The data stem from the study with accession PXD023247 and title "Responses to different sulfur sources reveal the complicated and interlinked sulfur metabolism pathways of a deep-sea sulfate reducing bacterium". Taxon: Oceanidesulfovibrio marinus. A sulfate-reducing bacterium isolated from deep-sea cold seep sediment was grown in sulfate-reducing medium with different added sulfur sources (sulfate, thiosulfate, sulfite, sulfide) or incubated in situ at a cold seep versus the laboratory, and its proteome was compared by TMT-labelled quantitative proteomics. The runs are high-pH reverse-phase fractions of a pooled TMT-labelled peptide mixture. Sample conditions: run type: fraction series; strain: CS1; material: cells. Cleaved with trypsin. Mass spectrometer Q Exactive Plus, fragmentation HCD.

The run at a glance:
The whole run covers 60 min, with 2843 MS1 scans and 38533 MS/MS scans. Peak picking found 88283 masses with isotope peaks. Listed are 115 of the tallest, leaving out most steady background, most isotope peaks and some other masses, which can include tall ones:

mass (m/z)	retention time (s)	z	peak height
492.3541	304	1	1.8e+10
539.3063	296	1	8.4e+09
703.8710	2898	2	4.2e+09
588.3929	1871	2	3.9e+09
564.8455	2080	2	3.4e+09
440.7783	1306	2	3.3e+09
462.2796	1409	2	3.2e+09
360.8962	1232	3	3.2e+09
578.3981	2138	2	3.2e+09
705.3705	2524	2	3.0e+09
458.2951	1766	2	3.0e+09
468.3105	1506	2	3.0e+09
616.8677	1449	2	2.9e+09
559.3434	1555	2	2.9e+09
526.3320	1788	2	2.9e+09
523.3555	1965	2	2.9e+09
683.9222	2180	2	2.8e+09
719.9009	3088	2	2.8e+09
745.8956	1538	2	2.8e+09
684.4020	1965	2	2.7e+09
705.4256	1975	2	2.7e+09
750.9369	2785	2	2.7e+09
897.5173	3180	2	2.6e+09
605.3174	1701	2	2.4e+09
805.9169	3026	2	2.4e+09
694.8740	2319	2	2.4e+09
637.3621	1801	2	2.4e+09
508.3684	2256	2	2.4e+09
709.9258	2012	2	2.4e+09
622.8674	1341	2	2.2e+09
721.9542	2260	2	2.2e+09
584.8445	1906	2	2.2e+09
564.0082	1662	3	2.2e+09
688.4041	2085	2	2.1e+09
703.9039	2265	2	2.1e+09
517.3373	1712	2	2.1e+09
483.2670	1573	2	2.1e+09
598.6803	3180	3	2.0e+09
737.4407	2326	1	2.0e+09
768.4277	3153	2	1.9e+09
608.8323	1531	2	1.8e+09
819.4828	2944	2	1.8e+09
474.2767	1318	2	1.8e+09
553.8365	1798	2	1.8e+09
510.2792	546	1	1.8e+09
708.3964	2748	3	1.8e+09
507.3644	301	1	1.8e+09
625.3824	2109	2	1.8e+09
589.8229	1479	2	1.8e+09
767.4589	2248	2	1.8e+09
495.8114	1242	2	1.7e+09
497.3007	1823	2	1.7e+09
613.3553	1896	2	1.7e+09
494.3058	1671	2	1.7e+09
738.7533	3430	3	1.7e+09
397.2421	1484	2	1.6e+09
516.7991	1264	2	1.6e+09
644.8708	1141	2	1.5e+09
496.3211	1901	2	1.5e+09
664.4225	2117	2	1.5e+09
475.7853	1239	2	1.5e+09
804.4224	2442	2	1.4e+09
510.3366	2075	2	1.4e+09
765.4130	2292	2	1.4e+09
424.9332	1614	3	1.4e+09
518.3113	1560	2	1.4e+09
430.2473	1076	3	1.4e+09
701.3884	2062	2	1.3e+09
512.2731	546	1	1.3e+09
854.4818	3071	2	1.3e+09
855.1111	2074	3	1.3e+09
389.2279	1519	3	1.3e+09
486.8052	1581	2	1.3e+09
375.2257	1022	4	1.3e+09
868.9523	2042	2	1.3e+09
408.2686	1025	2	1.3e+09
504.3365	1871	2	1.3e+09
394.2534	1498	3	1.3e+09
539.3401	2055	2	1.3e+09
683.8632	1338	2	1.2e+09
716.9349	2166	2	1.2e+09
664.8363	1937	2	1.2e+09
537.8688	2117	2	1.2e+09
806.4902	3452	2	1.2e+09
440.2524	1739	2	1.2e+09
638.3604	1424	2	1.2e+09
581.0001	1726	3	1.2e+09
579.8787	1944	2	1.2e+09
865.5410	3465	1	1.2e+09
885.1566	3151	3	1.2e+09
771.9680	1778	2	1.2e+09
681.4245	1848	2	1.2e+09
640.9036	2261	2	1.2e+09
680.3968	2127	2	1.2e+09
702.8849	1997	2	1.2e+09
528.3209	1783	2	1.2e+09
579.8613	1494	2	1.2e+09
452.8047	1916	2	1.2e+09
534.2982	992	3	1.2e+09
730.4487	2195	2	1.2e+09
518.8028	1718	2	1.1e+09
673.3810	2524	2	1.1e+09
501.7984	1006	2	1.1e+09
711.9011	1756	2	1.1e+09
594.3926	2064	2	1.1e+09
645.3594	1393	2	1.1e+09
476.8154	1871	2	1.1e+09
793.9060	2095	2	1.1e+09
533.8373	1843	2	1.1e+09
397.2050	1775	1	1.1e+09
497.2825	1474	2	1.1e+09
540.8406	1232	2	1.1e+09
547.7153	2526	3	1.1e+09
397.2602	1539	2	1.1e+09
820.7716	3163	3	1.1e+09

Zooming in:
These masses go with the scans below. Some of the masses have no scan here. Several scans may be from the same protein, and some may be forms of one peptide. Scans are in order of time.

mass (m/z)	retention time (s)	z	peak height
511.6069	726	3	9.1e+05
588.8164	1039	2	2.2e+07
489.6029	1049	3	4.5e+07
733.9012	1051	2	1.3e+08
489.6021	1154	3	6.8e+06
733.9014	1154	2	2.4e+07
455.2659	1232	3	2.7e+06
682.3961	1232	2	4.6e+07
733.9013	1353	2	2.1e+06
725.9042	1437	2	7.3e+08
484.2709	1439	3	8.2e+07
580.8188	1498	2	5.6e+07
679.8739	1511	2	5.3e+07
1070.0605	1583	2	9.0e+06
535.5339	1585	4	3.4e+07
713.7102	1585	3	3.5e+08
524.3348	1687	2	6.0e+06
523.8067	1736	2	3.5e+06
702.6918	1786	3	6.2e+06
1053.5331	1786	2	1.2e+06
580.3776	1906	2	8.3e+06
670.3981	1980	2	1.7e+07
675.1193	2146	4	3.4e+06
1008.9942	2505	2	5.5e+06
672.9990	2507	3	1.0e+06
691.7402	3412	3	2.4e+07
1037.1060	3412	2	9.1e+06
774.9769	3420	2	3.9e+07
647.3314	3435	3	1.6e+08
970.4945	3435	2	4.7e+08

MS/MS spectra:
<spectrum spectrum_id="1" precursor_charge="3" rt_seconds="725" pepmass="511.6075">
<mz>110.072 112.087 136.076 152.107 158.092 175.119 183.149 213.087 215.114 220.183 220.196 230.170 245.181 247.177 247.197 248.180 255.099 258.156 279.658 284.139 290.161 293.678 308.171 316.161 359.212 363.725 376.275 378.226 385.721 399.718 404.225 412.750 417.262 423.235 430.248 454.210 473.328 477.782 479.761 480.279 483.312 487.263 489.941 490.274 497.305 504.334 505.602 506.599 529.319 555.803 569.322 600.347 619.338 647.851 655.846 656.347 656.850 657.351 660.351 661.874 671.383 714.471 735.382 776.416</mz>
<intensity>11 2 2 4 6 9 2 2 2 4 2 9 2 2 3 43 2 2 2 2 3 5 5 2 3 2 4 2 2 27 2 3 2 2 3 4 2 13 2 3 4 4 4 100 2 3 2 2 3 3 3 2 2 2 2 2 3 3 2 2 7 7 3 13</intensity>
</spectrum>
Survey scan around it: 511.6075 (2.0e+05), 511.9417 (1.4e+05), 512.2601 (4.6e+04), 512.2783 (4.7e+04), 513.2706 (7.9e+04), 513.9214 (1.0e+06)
Peptide: [TMT6plex]-EARPDAIM[Oxidation]ATGR [99%]
Ions assigned: 490.274 is p-CH4SO+++, 399.718 is b5++, 175.119 is y1, 230.170 is cleaved tag, 671.383 is y7-CH4SO, 158.092 is y1-NH3, 293.678 is b3++, 487.263 is y5-CH4SO, 569.322 is b3-NH3, 735.382 is y7, 430.248 is b2, 359.212 is b1, 600.347 is y6-CH4SO, 404.225 is y4, 215.114 is y2-NH3, 316.161 is y3-NH3, 112.087 is imm. R-NH3, 505.602 is p-H2O+++

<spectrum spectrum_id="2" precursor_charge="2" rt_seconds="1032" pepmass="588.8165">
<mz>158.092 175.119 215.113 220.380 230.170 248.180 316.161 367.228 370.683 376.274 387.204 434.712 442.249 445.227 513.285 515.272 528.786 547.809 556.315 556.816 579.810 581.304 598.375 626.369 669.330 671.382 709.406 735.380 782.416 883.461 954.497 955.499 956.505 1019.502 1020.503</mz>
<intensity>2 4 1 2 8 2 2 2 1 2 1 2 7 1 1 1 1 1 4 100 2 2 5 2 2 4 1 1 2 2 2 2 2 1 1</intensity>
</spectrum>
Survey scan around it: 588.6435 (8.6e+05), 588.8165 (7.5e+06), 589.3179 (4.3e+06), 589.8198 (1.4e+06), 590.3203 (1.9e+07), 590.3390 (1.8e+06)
Peptide: [TMT6plex]-PDAIM[Oxidation]ATGR [80%]
Ions assigned: 556.816 is p-CH4SO++, 230.170 is cleaved tag, 442.249 is b2, 598.375 is a4, 175.119 is y1, 671.382 is y7-CH4SO, 316.161 is y3-NH3, 158.092 is y1-NH3, 626.369 is b4, 579.810 is p-H2O++, 215.113 is y2-NH3, 513.285 is b3, 735.380 is y7, 709.406 is b5-CH4SO

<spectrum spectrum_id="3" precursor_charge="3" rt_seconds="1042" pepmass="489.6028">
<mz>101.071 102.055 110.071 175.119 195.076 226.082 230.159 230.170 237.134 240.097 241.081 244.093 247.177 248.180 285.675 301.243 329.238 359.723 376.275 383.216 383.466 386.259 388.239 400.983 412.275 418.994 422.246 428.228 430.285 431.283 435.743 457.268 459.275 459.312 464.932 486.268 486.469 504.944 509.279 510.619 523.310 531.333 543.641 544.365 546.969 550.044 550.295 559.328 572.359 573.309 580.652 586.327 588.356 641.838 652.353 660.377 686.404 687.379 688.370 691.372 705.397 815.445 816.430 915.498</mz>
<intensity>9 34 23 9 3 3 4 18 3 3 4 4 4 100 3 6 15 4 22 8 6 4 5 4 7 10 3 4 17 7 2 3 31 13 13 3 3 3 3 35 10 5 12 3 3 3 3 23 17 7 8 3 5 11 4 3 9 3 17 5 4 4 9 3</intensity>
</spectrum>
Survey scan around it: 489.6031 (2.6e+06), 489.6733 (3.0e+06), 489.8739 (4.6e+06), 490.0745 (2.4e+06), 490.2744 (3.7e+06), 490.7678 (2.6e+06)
Peptide: [TMT6plex]-ASAINEEM[Oxidation]K[TMT6plex] [99%]
Ions assigned: 102.055 is imm. E, 459.275 is b3, 376.275 is y1, 230.170 is cleaved tag, 572.359 is b4, 459.312 is y2-CH4SO, 523.310 is y2, 686.404 is b5, 431.283 is a3, 588.356 is y3-CH4SO, 388.239 is b2, 815.445 is b6, 652.353 is y3, 544.365 is a4

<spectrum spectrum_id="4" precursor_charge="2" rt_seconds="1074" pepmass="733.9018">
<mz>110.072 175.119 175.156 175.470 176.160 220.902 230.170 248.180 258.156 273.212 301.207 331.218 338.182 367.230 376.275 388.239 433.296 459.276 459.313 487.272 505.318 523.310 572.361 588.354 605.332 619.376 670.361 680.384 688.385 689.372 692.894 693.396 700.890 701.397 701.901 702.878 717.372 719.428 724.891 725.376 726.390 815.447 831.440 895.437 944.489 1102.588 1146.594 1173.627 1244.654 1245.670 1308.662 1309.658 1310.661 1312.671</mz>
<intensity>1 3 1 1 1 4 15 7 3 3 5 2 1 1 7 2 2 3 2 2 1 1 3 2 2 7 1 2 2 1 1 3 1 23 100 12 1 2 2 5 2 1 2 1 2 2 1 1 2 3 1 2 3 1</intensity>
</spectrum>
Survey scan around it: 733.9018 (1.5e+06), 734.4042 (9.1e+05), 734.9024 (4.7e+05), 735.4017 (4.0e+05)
The same neutral mass as scan 3, at another charge. Recurring here: that scan's b2, b3, b4, b6, y1 and y2.
Peptide: [TMT6plex]-ASAINEEM[Oxidation]K[TMT6plex] [90%]
Ions assigned: 701.901 is p-CH4SO++, 230.170 is cleaved tag, 376.275 is y1, 301.207 is b1, 572.361 is b4, 459.276 is b3, 273.212 is a1, 388.239 is b2, 944.489 is b7, 588.354 is y3-CH4SO, 724.891 is p-H2O++, 1102.588 is y8-CH4SO, 831.440 is y5-CH4SO, 459.313 is y2-CH4SO, 815.447 is b6, 895.437 is y5, 523.310 is y2

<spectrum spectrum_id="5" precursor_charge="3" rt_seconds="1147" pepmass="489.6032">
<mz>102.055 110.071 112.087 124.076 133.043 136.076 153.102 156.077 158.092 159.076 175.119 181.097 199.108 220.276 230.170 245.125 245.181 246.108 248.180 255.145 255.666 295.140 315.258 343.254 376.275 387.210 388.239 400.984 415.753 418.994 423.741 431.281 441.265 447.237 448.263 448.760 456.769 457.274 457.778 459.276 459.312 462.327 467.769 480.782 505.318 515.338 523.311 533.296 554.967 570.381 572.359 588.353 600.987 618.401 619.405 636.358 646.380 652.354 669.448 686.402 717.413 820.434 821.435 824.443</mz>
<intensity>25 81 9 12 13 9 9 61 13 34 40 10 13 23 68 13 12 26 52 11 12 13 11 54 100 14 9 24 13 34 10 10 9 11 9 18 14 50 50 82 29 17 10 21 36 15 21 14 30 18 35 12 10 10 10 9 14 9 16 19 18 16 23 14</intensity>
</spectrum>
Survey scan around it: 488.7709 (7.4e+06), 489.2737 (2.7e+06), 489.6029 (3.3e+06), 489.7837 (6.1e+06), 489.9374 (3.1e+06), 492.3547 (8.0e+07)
Same precursor as scan 3, but 2 min later. Shared peaks include scan 3's b2, b3, b4, b5, y1, y2 and y3.
Peptide: [TMT6plex]-ASAINEEM[Oxidation]K[TMT6plex] [99%]
Ions assigned: 376.275 is y1, 459.276 is b3, 230.170 is cleaved tag, 572.359 is b4, 459.312 is y2-CH4SO, 102.055 is imm. E, 523.311 is y2, 686.402 is b5, 588.353 is y3-CH4SO, 431.281 is a3, 388.239 is b2, 441.265 is b3-H2O, 652.354 is y3

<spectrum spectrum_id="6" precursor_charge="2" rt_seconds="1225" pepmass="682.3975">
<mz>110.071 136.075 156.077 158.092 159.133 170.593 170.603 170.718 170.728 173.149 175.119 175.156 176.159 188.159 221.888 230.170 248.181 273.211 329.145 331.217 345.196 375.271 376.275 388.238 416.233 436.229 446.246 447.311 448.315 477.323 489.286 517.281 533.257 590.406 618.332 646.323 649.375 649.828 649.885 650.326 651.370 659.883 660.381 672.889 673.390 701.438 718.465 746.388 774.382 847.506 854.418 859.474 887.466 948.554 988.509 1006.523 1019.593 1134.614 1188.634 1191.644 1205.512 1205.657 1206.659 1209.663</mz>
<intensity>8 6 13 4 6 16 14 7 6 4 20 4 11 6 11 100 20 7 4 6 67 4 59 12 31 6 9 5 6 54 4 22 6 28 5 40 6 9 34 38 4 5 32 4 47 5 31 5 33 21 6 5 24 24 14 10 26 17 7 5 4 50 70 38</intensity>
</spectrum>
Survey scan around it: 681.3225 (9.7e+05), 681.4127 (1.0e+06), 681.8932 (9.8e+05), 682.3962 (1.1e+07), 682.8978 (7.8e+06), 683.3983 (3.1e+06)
Peptide: [TMT6plex]-DATEQLTK[TMT6plex] [99%]
Ions assigned: 230.170 is cleaved tag, 345.196 is b1, 376.275 is y1, 477.323 is y2, 673.390 is p-H2O++, 646.323 is b4, 774.382 is b5, 416.233 is b2, 718.465 is y4, 590.406 is y3, 1019.593 is y7, 948.554 is y6, 887.466 is b6, 517.281 is b3, 847.506 is y5, 988.509 is b7, 388.238 is a2, 618.332 is a4, 746.388 is a5, 701.438 is y4-NH3, 859.474 is a6, 489.286 is a3

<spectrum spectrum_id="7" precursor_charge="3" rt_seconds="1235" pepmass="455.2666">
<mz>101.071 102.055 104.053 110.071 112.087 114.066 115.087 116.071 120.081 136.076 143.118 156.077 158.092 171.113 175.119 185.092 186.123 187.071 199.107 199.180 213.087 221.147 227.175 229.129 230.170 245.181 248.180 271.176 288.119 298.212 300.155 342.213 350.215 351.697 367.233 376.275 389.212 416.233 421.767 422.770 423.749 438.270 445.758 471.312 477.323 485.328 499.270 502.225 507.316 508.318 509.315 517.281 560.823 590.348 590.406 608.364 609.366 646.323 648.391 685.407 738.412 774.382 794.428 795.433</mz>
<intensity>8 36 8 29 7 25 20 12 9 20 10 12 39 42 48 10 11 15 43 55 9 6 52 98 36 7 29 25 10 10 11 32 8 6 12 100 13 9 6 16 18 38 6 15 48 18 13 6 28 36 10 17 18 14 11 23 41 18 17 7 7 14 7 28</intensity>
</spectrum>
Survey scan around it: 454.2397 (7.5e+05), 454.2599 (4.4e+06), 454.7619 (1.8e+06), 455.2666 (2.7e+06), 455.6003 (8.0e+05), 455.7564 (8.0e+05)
The same neutral mass as scan 6, at another charge and at about the same time. Recurring here: that scan's b2, b3, b4, b5, y1, y2 and y3.
Peptide: [TMT6plex]-DATEQLTK[TMT6plex] [99%]
Ions assigned: 376.275 is y1, 477.323 is y2, 230.170 is cleaved tag, 102.055 is imm. E, 646.323 is b4, 517.281 is b3, 774.382 is b5, 499.270 is b3-H2O, 590.406 is y3, 416.233 is b2, 101.071 is imm. Q

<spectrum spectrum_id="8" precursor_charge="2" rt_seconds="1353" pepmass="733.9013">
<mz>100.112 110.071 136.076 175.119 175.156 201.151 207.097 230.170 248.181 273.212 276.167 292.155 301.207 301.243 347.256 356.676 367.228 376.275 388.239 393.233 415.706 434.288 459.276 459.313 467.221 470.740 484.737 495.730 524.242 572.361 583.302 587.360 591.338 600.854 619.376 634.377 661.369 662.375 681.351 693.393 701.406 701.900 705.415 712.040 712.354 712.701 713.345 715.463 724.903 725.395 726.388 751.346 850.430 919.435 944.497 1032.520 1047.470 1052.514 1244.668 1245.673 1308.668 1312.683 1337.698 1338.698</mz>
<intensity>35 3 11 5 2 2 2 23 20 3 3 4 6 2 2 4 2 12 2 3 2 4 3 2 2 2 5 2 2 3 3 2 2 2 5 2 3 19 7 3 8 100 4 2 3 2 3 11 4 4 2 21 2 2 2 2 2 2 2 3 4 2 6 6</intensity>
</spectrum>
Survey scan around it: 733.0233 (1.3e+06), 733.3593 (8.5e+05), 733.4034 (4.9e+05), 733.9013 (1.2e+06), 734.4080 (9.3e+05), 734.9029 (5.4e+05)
Same neutral mass as scan 5, in a different charge state, but 3 min later. The peaks in common include scan 5's b2, b3, b4 and y1.
Peptide: [TMT6plex]-ASAINEEM[Oxidation]K[TMT6plex] [90%]
Ions assigned: 701.900 is p-CH4SO++, 230.170 is cleaved tag, 376.275 is y1, 301.207 is b1, 459.276 is b3, 273.212 is a1, 572.361 is b4, 388.239 is b2, 459.313 is y2-CH4SO

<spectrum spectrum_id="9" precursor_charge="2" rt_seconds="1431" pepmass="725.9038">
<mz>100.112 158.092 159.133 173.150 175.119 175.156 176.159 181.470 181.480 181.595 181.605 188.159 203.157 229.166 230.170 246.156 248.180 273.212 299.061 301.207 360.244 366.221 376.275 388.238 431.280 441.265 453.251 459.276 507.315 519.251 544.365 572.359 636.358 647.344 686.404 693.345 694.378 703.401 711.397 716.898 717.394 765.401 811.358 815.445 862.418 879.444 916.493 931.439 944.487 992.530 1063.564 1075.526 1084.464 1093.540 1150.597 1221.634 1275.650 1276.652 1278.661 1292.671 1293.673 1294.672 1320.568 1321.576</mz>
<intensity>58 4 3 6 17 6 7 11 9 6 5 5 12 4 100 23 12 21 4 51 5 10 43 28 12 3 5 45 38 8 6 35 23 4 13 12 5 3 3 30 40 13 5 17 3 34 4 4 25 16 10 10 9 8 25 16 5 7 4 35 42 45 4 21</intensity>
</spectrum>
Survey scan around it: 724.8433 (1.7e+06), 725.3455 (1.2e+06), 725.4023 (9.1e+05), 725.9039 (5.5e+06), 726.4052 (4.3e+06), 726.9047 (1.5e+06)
Compared with scan 3, the neutral mass is about 15.99 Da lighter. Recurring here: that scan's b2, b3, b4, b5, b6 and y1. Shifted by that mass: scan 3's y2 to 507.315, y3 to 636.358.
Peptide: [TMT6plex]-ASAINEEMK[TMT6plex] [99%]
Ions assigned: 230.170 is cleaved tag, 301.207 is b1, 459.276 is b3, 376.275 is y1, 717.394 is p-NH3++, 507.315 is y2, 572.359 is b4, 879.444 is y5, 716.898 is p-H2O++, 388.238 is b2, 1150.597 is y8, 944.487 is b7, 636.358 is y3, 273.212 is a1, 815.445 is b6, 992.530 is y6, 686.404 is b5, 765.401 is y4, 431.280 is a3, 1063.564 is y7, 1075.526 is b8, 544.365 is a4, 360.244 is a2, 916.493 is a7, 862.418 is y5-NH3, 441.265 is b3-H2O

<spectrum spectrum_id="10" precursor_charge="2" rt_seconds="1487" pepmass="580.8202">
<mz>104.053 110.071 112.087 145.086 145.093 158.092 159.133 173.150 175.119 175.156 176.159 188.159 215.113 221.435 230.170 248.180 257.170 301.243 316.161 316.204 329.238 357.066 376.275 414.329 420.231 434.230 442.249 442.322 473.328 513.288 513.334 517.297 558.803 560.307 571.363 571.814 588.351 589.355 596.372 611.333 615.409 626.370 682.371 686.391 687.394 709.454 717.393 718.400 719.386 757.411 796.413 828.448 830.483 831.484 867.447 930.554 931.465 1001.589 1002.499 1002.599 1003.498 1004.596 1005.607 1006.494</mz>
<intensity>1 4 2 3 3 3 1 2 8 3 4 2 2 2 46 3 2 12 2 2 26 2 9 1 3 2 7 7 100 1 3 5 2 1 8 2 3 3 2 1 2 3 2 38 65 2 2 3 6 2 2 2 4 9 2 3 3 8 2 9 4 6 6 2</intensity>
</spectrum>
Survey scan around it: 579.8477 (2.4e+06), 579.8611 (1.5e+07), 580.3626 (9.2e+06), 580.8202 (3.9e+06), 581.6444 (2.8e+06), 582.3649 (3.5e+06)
Peptide: [TMT6plex]-PDAIMATGR [85%]
Ions assigned: 230.170 is cleaved tag, 175.119 is y1, 442.249 is b2, 719.386 is y7, 626.370 is b4, 158.092 is y1-NH3, 828.448 is b6, 757.411 is b5, 316.161 is y3-NH3, 571.814 is p-H2O++, 215.113 is y2-NH3, 112.087 is imm. R-NH3, 513.288 is b3, 104.053 is imm. M

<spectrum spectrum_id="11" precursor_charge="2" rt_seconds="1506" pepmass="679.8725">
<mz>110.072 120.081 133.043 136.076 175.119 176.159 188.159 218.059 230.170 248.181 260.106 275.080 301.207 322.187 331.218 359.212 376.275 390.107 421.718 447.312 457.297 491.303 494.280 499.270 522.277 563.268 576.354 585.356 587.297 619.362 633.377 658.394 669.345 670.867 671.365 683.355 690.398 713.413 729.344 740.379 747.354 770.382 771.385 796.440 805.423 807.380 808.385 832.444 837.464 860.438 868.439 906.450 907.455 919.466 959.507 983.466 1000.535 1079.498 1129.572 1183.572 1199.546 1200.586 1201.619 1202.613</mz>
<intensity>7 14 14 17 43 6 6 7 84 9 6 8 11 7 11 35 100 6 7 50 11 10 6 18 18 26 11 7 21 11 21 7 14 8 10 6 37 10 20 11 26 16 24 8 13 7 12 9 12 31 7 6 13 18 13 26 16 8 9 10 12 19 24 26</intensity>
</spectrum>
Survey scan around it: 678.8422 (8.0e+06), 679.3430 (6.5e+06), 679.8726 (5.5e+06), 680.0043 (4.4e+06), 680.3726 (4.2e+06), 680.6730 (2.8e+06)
Peptide: [TMT6plex]-EYFAQDK[TMT6plex] [99%]
Ions assigned: 376.275 is y1, 230.170 is cleaved tag, 690.398 is y4, 359.212 is b1, 983.466 is b6, 522.277 is b2, 136.076 is imm. Y, 1000.535 is y6, 669.345 is b3, 120.081 is imm. F, 837.464 is y5, 331.218 is a1, 740.379 is b4, 619.362 is y3, 491.303 is y2, 671.365 is p-H2O++ isotope, 670.867 is p-H2O++, 868.439 is b5, 494.280 is a2

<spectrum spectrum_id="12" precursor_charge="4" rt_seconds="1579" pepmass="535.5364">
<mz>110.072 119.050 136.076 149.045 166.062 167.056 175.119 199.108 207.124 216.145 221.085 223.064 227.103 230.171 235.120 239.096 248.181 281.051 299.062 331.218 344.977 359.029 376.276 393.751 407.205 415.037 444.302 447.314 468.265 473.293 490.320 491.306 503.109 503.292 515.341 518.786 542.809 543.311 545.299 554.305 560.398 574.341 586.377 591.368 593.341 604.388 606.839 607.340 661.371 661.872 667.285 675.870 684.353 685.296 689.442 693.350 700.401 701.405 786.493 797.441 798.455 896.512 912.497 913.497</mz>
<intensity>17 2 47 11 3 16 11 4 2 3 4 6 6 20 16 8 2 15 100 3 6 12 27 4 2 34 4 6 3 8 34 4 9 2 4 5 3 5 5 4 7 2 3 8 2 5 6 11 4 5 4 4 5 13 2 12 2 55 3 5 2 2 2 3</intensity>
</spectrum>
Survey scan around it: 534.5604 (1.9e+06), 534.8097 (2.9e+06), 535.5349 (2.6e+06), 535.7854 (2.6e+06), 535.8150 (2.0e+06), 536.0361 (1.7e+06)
Peptide: [TMT6plex]-TIAADPHTAYDYTNK[TMT6plex] [99%]
Ions assigned: 701.405 is b5, 136.076 is imm. Y, 490.320 is y2, 376.276 is y1, 230.171 is cleaved tag, 110.072 is imm. H, 685.296 is int PHTAYD, 693.350 is b11++, 473.293 is y2-NH3, 591.368 is y3, 518.786 is b8++, 545.299 is b9-H2O++, 515.341 is b3, 554.305 is b9++, 444.302 is b2, 468.265 is b7++, 586.377 is b4, 331.218 is b1, 407.205 is int PHTA, 798.455 is b6, 574.341 is y3-NH3

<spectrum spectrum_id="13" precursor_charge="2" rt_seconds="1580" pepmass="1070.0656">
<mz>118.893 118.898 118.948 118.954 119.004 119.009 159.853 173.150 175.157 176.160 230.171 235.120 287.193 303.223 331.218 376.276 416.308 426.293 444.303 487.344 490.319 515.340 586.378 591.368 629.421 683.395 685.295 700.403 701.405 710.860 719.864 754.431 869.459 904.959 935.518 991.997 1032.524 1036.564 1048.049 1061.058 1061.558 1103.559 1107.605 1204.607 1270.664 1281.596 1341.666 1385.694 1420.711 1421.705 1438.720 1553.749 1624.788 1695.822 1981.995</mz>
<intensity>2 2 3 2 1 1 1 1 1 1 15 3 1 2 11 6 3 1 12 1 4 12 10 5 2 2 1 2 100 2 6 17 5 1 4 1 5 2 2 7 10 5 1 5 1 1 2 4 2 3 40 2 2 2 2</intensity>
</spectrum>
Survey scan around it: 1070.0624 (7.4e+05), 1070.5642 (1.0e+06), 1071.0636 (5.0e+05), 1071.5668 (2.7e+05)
The same neutral mass as scan 12, in a different charge state and at about the same time. Shared peaks include scan 12's b1, b2, b3, b4, b5, y1, y2 and y3.
Peptide: [TMT6plex]-TIAADPHTAYDYTNK[TMT6plex] [99%]
Ions assigned: 701.405 is b5, 1438.720 is y10, 754.431 is y4, 230.171 is cleaved tag, 515.340 is b3, 444.303 is b2, 331.218 is b1, 586.378 is b4, 1061.558 is p-NH3++, 1061.058 is p-H2O++, 376.276 is y1, 719.864 is y10++, 1204.607 is y8, 591.368 is y3, 1103.559 is y7, 869.459 is y5, 1032.524 is y6, 490.319 is y2, 1385.694 is b11, 935.518 is b7, 235.120 is int PH, 1421.705 is y10-NH3, 416.308 is a2, 1420.711 is y10-H2O, 1553.749 is y11, 1341.666 is y9, 1036.564 is b8, 710.860 is y10-H2O++, 303.223 is a1, 1695.822 is y13, 683.395 is b5-H2O, 1624.788 is y12, 1107.605 is b9, 685.295 is int PHTAYD, 426.293 is b2-H2O, 1270.664 is b10, 487.344 is a3, 904.959 is y14++

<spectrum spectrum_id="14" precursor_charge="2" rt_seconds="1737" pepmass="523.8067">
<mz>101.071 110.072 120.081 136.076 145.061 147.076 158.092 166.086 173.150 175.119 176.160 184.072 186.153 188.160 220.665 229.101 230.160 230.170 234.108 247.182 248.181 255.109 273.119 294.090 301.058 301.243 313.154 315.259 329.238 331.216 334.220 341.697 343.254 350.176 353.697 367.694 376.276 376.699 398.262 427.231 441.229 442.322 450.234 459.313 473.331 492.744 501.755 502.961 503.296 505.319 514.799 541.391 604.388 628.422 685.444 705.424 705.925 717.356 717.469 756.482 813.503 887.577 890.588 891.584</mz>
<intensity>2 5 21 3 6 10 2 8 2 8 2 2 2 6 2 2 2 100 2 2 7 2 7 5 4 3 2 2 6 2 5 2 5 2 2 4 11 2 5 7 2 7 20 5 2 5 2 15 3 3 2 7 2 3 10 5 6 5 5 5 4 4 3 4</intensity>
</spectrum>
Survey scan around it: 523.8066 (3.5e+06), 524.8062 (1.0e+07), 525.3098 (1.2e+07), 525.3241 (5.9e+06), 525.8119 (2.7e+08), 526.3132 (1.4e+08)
Peptide: [TMT6plex]-LVVSGAGSGA [99%]
Ions assigned: 230.170 is cleaved tag, 685.444 is b5, 147.076 is y2, 442.322 is b2, 273.119 is y4-H2O, 541.391 is b3, 343.254 is b1, 756.482 is b6, 813.503 is b7, 628.422 is b4, 234.108 is y3, 514.799 is p-H2O++, 315.259 is a1

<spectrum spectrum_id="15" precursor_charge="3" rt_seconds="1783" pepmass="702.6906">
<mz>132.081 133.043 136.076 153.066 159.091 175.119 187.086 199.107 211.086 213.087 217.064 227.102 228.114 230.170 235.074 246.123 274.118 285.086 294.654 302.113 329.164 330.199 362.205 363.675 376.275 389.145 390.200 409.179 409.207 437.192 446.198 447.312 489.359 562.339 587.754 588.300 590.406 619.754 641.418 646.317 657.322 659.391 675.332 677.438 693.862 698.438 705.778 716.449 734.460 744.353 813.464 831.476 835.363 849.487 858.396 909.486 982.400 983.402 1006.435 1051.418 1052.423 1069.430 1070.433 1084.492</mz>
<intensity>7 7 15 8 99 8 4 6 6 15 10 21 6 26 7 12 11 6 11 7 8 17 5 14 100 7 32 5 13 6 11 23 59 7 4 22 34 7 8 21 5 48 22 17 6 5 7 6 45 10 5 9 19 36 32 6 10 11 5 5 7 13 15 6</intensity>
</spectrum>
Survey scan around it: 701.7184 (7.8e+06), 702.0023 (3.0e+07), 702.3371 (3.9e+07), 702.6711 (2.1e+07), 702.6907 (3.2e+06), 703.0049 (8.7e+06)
Peptide: [TMT6plex]-AC[Carbamidomethyl]ANPDPEISYPDAK[TMT6plex] [98%]
Ions assigned: 376.275 is y1, 659.391 is y4, 858.396 is b6, 230.170 is cleaved tag, 447.312 is y2, 646.317 is b4, 330.199 is y4++, 136.076 is imm. Y, 133.043 is imm. C(cam), 562.339 is y3, 909.486 is y6, 1084.492 is b8

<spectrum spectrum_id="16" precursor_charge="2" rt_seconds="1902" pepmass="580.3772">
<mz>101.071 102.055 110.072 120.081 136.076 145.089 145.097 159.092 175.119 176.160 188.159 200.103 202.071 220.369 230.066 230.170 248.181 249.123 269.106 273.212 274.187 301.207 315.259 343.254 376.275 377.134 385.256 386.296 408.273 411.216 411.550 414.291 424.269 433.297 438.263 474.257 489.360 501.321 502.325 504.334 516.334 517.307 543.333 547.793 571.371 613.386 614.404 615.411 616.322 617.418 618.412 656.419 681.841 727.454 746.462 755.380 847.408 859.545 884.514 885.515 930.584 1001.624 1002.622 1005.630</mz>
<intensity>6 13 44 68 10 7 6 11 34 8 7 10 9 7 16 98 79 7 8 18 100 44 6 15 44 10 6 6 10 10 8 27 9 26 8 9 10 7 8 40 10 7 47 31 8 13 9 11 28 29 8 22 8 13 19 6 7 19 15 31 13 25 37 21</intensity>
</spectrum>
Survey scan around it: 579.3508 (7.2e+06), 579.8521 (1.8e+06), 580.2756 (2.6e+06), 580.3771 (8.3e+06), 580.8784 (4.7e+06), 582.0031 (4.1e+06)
Peptide: [TMT6plex]-ALEIAGK[TMT6plex] [99%]
Ions assigned: 230.170 is cleaved tag, 543.333 is b3, 376.275 is y1, 301.207 is b1, 504.334 is y3, 617.418 is y4, 414.291 is b2, 433.297 is y2, 656.419 is b4, 859.545 is y6, 746.462 is y5, 273.212 is a1, 102.055 is imm. E, 727.454 is b5, 571.371 is p-H2O++, 386.296 is a2

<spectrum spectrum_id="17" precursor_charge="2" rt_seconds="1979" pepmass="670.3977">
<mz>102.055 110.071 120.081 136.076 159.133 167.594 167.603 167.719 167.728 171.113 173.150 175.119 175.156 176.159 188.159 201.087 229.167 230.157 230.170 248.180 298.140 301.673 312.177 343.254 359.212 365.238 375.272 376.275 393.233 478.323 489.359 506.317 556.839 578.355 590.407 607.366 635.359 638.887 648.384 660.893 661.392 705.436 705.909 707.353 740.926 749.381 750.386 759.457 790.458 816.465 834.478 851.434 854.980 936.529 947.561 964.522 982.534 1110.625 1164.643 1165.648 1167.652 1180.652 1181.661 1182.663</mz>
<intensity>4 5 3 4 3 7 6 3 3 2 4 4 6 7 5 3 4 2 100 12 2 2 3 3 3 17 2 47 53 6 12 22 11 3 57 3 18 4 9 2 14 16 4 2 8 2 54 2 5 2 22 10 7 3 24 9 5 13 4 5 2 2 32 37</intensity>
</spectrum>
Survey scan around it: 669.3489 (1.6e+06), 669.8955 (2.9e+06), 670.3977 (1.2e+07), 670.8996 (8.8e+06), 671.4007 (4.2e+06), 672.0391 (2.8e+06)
Peptide: [TMT6plex]-YIEDTLK[TMT6plex] [99%]
Ions assigned: 230.170 is cleaved tag, 590.407 is y3, 750.386 is b4, 393.233 is b1, 376.275 is y1, 947.561 is y6, 506.317 is b2, 834.478 is y5, 635.359 is b3, 365.238 is a1, 705.436 is y4, 661.392 is p-H2O++, 489.359 is y2, 851.434 is b5, 964.522 is b6, 478.323 is a2, 136.076 is imm. Y, 102.055 is imm. E, 607.366 is a3, 936.529 is a6, 816.465 is y5-H2O

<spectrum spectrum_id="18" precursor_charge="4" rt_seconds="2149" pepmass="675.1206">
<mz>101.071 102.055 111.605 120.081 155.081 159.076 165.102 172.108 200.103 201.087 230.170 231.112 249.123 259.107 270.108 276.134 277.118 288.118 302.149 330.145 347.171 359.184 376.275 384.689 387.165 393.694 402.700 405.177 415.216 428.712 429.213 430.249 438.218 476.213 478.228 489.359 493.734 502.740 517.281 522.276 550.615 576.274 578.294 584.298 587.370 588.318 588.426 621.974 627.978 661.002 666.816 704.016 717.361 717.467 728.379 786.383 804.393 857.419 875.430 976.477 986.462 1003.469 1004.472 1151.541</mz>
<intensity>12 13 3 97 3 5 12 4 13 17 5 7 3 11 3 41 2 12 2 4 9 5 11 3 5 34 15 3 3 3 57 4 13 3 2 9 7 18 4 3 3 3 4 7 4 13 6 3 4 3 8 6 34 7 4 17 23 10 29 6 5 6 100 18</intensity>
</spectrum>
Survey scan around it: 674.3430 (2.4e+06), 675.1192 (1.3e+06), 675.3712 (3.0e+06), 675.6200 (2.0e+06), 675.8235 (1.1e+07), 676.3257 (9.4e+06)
Peptide: [TMT6plex]-EYFAQDK[TMT6plex]DHGTMVEVIK[TMT6plex] [99%]
Ions assigned: 120.081 is imm. F, 102.055 is imm. E, 101.071 is imm. Q, 376.275 is y1, 489.359 is y2, 584.298 is b11+++, 717.467 is y4, 704.016 is b14+++, 588.426 is y3, 230.170 is cleaved tag, 728.379 is b8++, 627.978 is b12+++, 550.615 is b10+++, 522.276 is b2, 661.002 is b13+++

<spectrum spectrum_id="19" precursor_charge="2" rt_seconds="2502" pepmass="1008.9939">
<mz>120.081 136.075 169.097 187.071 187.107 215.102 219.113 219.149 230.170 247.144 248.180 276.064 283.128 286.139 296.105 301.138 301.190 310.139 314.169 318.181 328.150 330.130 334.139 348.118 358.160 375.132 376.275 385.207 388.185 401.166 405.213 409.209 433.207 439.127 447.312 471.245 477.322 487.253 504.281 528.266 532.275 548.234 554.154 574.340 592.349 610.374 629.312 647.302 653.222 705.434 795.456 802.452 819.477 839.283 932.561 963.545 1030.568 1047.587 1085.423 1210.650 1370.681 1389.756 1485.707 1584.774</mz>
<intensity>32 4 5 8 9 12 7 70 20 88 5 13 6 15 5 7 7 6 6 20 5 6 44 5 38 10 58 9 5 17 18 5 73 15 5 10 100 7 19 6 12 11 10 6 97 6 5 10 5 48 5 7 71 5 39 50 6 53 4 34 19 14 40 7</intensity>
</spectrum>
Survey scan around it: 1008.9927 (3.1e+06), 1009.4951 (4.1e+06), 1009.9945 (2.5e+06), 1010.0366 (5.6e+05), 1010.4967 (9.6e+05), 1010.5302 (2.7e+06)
Peptide: VFADVDC[Carbamidomethyl]YDLNIDTK[TMT6plex] [99%]
Ions assigned: 477.322 is y2, 592.349 is y3, 247.144 is b2, 433.207 is b4, 819.477 is y5, 219.149 is a2, 376.275 is y1, 1047.587 is y7, 705.434 is y4, 334.139 is int FAD, 1485.707 is y10, 932.561 is y6, 1210.650 is y8, 120.081 is imm. F, 230.170 is cleaved tag, 318.181 is b3, 1370.681 is y9, 504.281 is a5, 405.213 is a4, 401.166 is int ADVD, 286.139 is int ADV, 439.127 is int DC[Carbamidomethyl]Y, 276.064 is int DC[Carbamidomethyl], 215.102 is int DV, 532.275 is b5, 554.154 is int DC[Carbamidomethyl]YD, 375.132 is int VDC[Carbamidomethyl], 647.302 is b6, 187.107 is int DV-CO, 187.071 is int AD, 219.113 is int FA, 802.452 is y5-NH3, 1584.774 is y11, 330.130 is int DVD, 574.340 is y3-H2O, 1030.568 is y7-NH3, 136.075 is imm. Y, 1085.423 is b9

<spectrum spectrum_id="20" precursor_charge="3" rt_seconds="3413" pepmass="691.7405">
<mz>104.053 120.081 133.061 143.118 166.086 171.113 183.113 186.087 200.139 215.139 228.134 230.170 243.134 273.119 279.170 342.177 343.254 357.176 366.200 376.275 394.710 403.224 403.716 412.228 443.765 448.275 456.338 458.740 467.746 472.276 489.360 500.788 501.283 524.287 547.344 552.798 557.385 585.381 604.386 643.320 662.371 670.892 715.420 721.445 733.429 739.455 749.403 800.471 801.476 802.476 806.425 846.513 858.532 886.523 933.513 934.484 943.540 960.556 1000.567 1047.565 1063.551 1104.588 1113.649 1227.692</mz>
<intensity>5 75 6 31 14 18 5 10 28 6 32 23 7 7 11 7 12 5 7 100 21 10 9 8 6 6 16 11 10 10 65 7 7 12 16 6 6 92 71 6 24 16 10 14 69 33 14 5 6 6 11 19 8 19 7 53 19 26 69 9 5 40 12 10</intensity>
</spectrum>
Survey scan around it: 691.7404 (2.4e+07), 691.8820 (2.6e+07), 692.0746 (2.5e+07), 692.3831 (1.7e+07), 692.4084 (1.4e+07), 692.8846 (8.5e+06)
Peptide: [TMT6plex]-LLEPGFGGINLEDIK[TMT6plex] [99%]
Ions assigned: 376.275 is y1, 585.381 is b3, 120.081 is imm. F, 604.386 is y3, 1000.567 is b8, 733.429 is y4, 489.360 is y2, 739.455 is b5, 228.134 is int IN, 143.118 is int GI-CO, 200.139 is int IN-CO, 960.556 is y6, 230.170 is cleaved tag, 886.523 is b6, 846.513 is y5, 943.540 is b7, 171.113 is int GI, 456.338 is b2, 721.445 is b5-H2O, 343.254 is b1, 1113.649 is b9, 715.420 is y4-H2O, 1227.692 is b10, 858.532 is a6, 342.177 is int GGIN, 243.134 is int LE, 215.139 is int LE-CO, 557.385 is a3, 357.176 is int NLE

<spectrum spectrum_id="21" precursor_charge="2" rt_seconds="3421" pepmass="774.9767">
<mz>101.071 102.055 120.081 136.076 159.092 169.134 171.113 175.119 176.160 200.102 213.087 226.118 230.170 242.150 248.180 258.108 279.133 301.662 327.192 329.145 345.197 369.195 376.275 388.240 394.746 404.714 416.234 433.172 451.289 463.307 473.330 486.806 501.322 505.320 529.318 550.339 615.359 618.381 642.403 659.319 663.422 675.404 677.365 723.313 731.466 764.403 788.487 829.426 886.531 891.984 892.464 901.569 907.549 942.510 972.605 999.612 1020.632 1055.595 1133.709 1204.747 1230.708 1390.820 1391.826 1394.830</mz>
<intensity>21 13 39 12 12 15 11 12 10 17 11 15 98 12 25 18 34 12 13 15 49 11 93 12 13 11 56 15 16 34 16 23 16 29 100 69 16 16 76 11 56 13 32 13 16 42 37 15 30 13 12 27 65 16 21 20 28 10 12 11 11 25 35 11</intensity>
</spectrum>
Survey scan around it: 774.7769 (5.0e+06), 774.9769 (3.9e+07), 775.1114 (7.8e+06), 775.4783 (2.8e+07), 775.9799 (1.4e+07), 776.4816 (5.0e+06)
Peptide: [TMT6plex]-DALIMLLSSK[TMT6plex] [99%]
Ions assigned: 529.318 is b3, 230.170 is cleaved tag, 376.275 is y1, 642.403 is b4, 550.339 is y3, 907.549 is y6, 663.422 is y4, 416.234 is b2, 345.197 is b1, 463.307 is y2, 886.531 is b6, 1020.632 is y7, 999.612 is b7, 501.322 is a3, 1133.709 is y8, 388.240 is a2, 1204.747 is y9

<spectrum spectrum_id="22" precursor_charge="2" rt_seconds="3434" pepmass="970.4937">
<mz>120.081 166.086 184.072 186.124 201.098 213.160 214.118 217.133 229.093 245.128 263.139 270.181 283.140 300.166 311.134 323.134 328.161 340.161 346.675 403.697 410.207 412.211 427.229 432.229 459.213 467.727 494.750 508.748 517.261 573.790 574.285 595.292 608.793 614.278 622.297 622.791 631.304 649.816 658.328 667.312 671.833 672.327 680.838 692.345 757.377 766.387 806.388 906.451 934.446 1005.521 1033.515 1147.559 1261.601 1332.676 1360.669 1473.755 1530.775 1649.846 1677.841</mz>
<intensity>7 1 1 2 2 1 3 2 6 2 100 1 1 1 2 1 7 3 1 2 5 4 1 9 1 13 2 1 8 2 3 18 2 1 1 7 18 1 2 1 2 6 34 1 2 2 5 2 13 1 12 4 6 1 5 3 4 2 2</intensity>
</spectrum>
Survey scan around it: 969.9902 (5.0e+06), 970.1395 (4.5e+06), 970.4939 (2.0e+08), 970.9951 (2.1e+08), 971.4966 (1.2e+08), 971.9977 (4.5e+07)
Peptide: [TMT6plex]-SDYPNQVNNVLGFPF [99%]
Ions assigned: 263.139 is y2, 595.292 is b3, 934.446 is b6, 1033.515 is b7, 432.229 is b2, 328.161 is int VNN, 120.081 is imm. F, 1261.601 is b9, 229.093 is int NN, 1360.669 is b10, 806.388 is b5, 410.207 is y3, 1147.559 is b8, 1530.775 is b12, 214.118 is int VN, 1473.755 is b11, 340.161 is int PNQ, 201.098 is int NN-CO, 186.124 is int VN-CO, 1677.841 is b13, 245.128 is y2-H2O, 1649.846 is a13, 906.451 is a6, 1332.676 is a10, 166.086 is y1, 1005.521 is a7, 270.181 is int VLG, 692.345 is b4, 427.229 is int VNNV, 667.312 is int PNQVNN, 213.160 is int VL

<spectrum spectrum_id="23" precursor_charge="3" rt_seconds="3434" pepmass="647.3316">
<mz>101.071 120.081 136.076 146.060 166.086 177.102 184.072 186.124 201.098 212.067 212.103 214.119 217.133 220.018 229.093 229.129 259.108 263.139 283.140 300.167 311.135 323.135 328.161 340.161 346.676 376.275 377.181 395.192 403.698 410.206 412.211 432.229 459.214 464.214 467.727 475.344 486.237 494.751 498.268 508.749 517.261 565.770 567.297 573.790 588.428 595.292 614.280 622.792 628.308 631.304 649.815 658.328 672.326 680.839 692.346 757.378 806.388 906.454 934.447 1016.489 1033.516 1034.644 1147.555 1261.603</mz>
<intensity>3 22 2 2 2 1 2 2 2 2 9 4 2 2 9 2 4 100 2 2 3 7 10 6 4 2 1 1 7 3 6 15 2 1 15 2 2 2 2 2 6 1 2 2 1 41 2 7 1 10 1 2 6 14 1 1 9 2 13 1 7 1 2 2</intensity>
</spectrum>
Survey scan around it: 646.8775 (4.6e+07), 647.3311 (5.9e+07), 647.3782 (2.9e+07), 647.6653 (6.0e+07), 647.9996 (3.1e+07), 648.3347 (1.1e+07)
The same neutral mass as scan 22, in a different charge state and at about the same time. Shared peaks include scan 22's b5, b6, b7, b8, b9, y1, y2 and y3.
Peptide: [TMT6plex]-SDYPNQVNNVLGFPF [99%]
Ions assigned: 263.139 is y2, 595.292 is b3, 120.081 is imm. F, 432.229 is b2, 934.447 is b6, 328.161 is int VNN, 806.388 is b5, 212.103 is int PN, 229.093 is int NN, 1033.516 is b7, 340.161 is int PNQ, 214.119 is int VN, 101.071 is imm. Q, 410.206 is y3, 186.124 is int VN-CO, 201.098 is int NN-CO, 567.297 is a3, 1261.603 is b9, 1147.555 is b8, 906.454 is a6, 136.076 is imm. Y, 166.086 is y1, 1016.489 is b7-NH3, 692.346 is b4

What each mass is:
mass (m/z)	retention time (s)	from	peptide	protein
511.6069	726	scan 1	[TMT6plex]-EARPDAIM[Oxidation]ATGR	Malate dehydrogenase (A0ABX6NIA6)
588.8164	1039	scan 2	[TMT6plex]-PDAIM[Oxidation]ATGR (uncertain)	Malate dehydrogenase (A0ABX6NIA6), if the peptide is right
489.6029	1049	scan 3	[TMT6plex]-ASAINEEM[Oxidation]K[TMT6plex]	Malate dehydrogenase (A0ABX6NIA6)
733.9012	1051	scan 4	[TMT6plex]-ASAINEEM[Oxidation]K[TMT6plex]	Malate dehydrogenase (A0ABX6NIA6)
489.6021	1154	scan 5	[TMT6plex]-ASAINEEM[Oxidation]K[TMT6plex]	Malate dehydrogenase (A0ABX6NIA6)
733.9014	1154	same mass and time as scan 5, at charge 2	[TMT6plex]-ASAINEEM[Oxidation]K[TMT6plex]	Malate dehydrogenase (A0ABX6NIA6)
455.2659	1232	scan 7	[TMT6plex]-DATEQLTK[TMT6plex]	Flagellar protein FliL (A0ABX6NM83)
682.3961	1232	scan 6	[TMT6plex]-DATEQLTK[TMT6plex]	Flagellar protein FliL (A0ABX6NM83)
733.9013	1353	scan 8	[TMT6plex]-ASAINEEM[Oxidation]K[TMT6plex]	Malate dehydrogenase (A0ABX6NIA6)
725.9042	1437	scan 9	[TMT6plex]-ASAINEEMK[TMT6plex]	Malate dehydrogenase (A0ABX6NIA6)
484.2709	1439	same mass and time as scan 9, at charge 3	[TMT6plex]-ASAINEEMK[TMT6plex]	Malate dehydrogenase (A0ABX6NIA6)
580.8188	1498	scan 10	[TMT6plex]-PDAIMATGR	Malate dehydrogenase (A0ABX6NIA6)
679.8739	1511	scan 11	[TMT6plex]-EYFAQDK[TMT6plex]	Malate dehydrogenase (A0ABX6NIA6)
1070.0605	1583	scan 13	[TMT6plex]-TIAADPHTAYDYTNK[TMT6plex]	Malate dehydrogenase (A0ABX6NIA6)
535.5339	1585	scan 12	[TMT6plex]-TIAADPHTAYDYTNK[TMT6plex]	Malate dehydrogenase (A0ABX6NIA6)
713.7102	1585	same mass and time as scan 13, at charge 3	[TMT6plex]-TIAADPHTAYDYTNK[TMT6plex]	Malate dehydrogenase (A0ABX6NIA6)
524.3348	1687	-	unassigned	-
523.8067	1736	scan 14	[TMT6plex]-LVVSGAGSGA	Malate dehydrogenase (A0ABX6NIA6)
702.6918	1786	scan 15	[TMT6plex]-AC[Carbamidomethyl]ANPDPEISYPDAK[TMT6plex]	Malate dehydrogenase (A0ABX6NIA6)
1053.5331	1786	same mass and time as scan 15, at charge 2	[TMT6plex]-AC[Carbamidomethyl]ANPDPEISYPDAK[TMT6plex]	Malate dehydrogenase (A0ABX6NIA6)
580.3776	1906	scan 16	[TMT6plex]-ALEIAGK[TMT6plex]	Malate dehydrogenase (A0ABX6NIA6)
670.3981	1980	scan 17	[TMT6plex]-YIEDTLK[TMT6plex]	Malate dehydrogenase (A0ABX6NIA6)
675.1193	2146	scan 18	[TMT6plex]-EYFAQDK[TMT6plex]DHGTMVEVIK[TMT6plex]	Malate dehydrogenase (A0ABX6NIA6)
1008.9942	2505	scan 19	VFADVDC[Carbamidomethyl]YDLNIDTK[TMT6plex]	Malate dehydrogenase (A0ABX6NIA6)
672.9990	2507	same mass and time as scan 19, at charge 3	VFADVDC[Carbamidomethyl]YDLNIDTK[TMT6plex]	Malate dehydrogenase (A0ABX6NIA6)
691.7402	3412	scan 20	[TMT6plex]-LLEPGFGGINLEDIK[TMT6plex]	Malate dehydrogenase (A0ABX6NIA6)
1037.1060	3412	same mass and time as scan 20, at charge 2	[TMT6plex]-LLEPGFGGINLEDIK[TMT6plex]	Malate dehydrogenase (A0ABX6NIA6)
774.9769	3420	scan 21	[TMT6plex]-DALIMLLSSK[TMT6plex]	Flagellar protein FliL (A0ABX6NM83)
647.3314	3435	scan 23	[TMT6plex]-SDYPNQVNNVLGFPF	Malate dehydrogenase (A0ABX6NIA6)
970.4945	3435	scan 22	[TMT6plex]-SDYPNQVNNVLGFPF	Malate dehydrogenase (A0ABX6NIA6)

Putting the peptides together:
- Scans 1, 3, 4, 5, 8, 9, 10, 11, 12, 13, 14, 15, 16, 17, 18, 19, 20, 22 and 23: 13 peptides of Malate dehydrogenase (E8L03_13895, A0ABX6NIA6). These scans cover residues 49-63, 100-114, 125-139, 145-151, 177-183, 190-199, 237-253, 283-324 and 334-342 of its 440 residues. Scan 2 may belong here too.
- Scans 6, 7 and 21: 2 peptides of Flagellar protein FliL (E8L03_14205, A0ABX6NM83). These scans cover residues 85-92 and 99-108 of its 150 residues.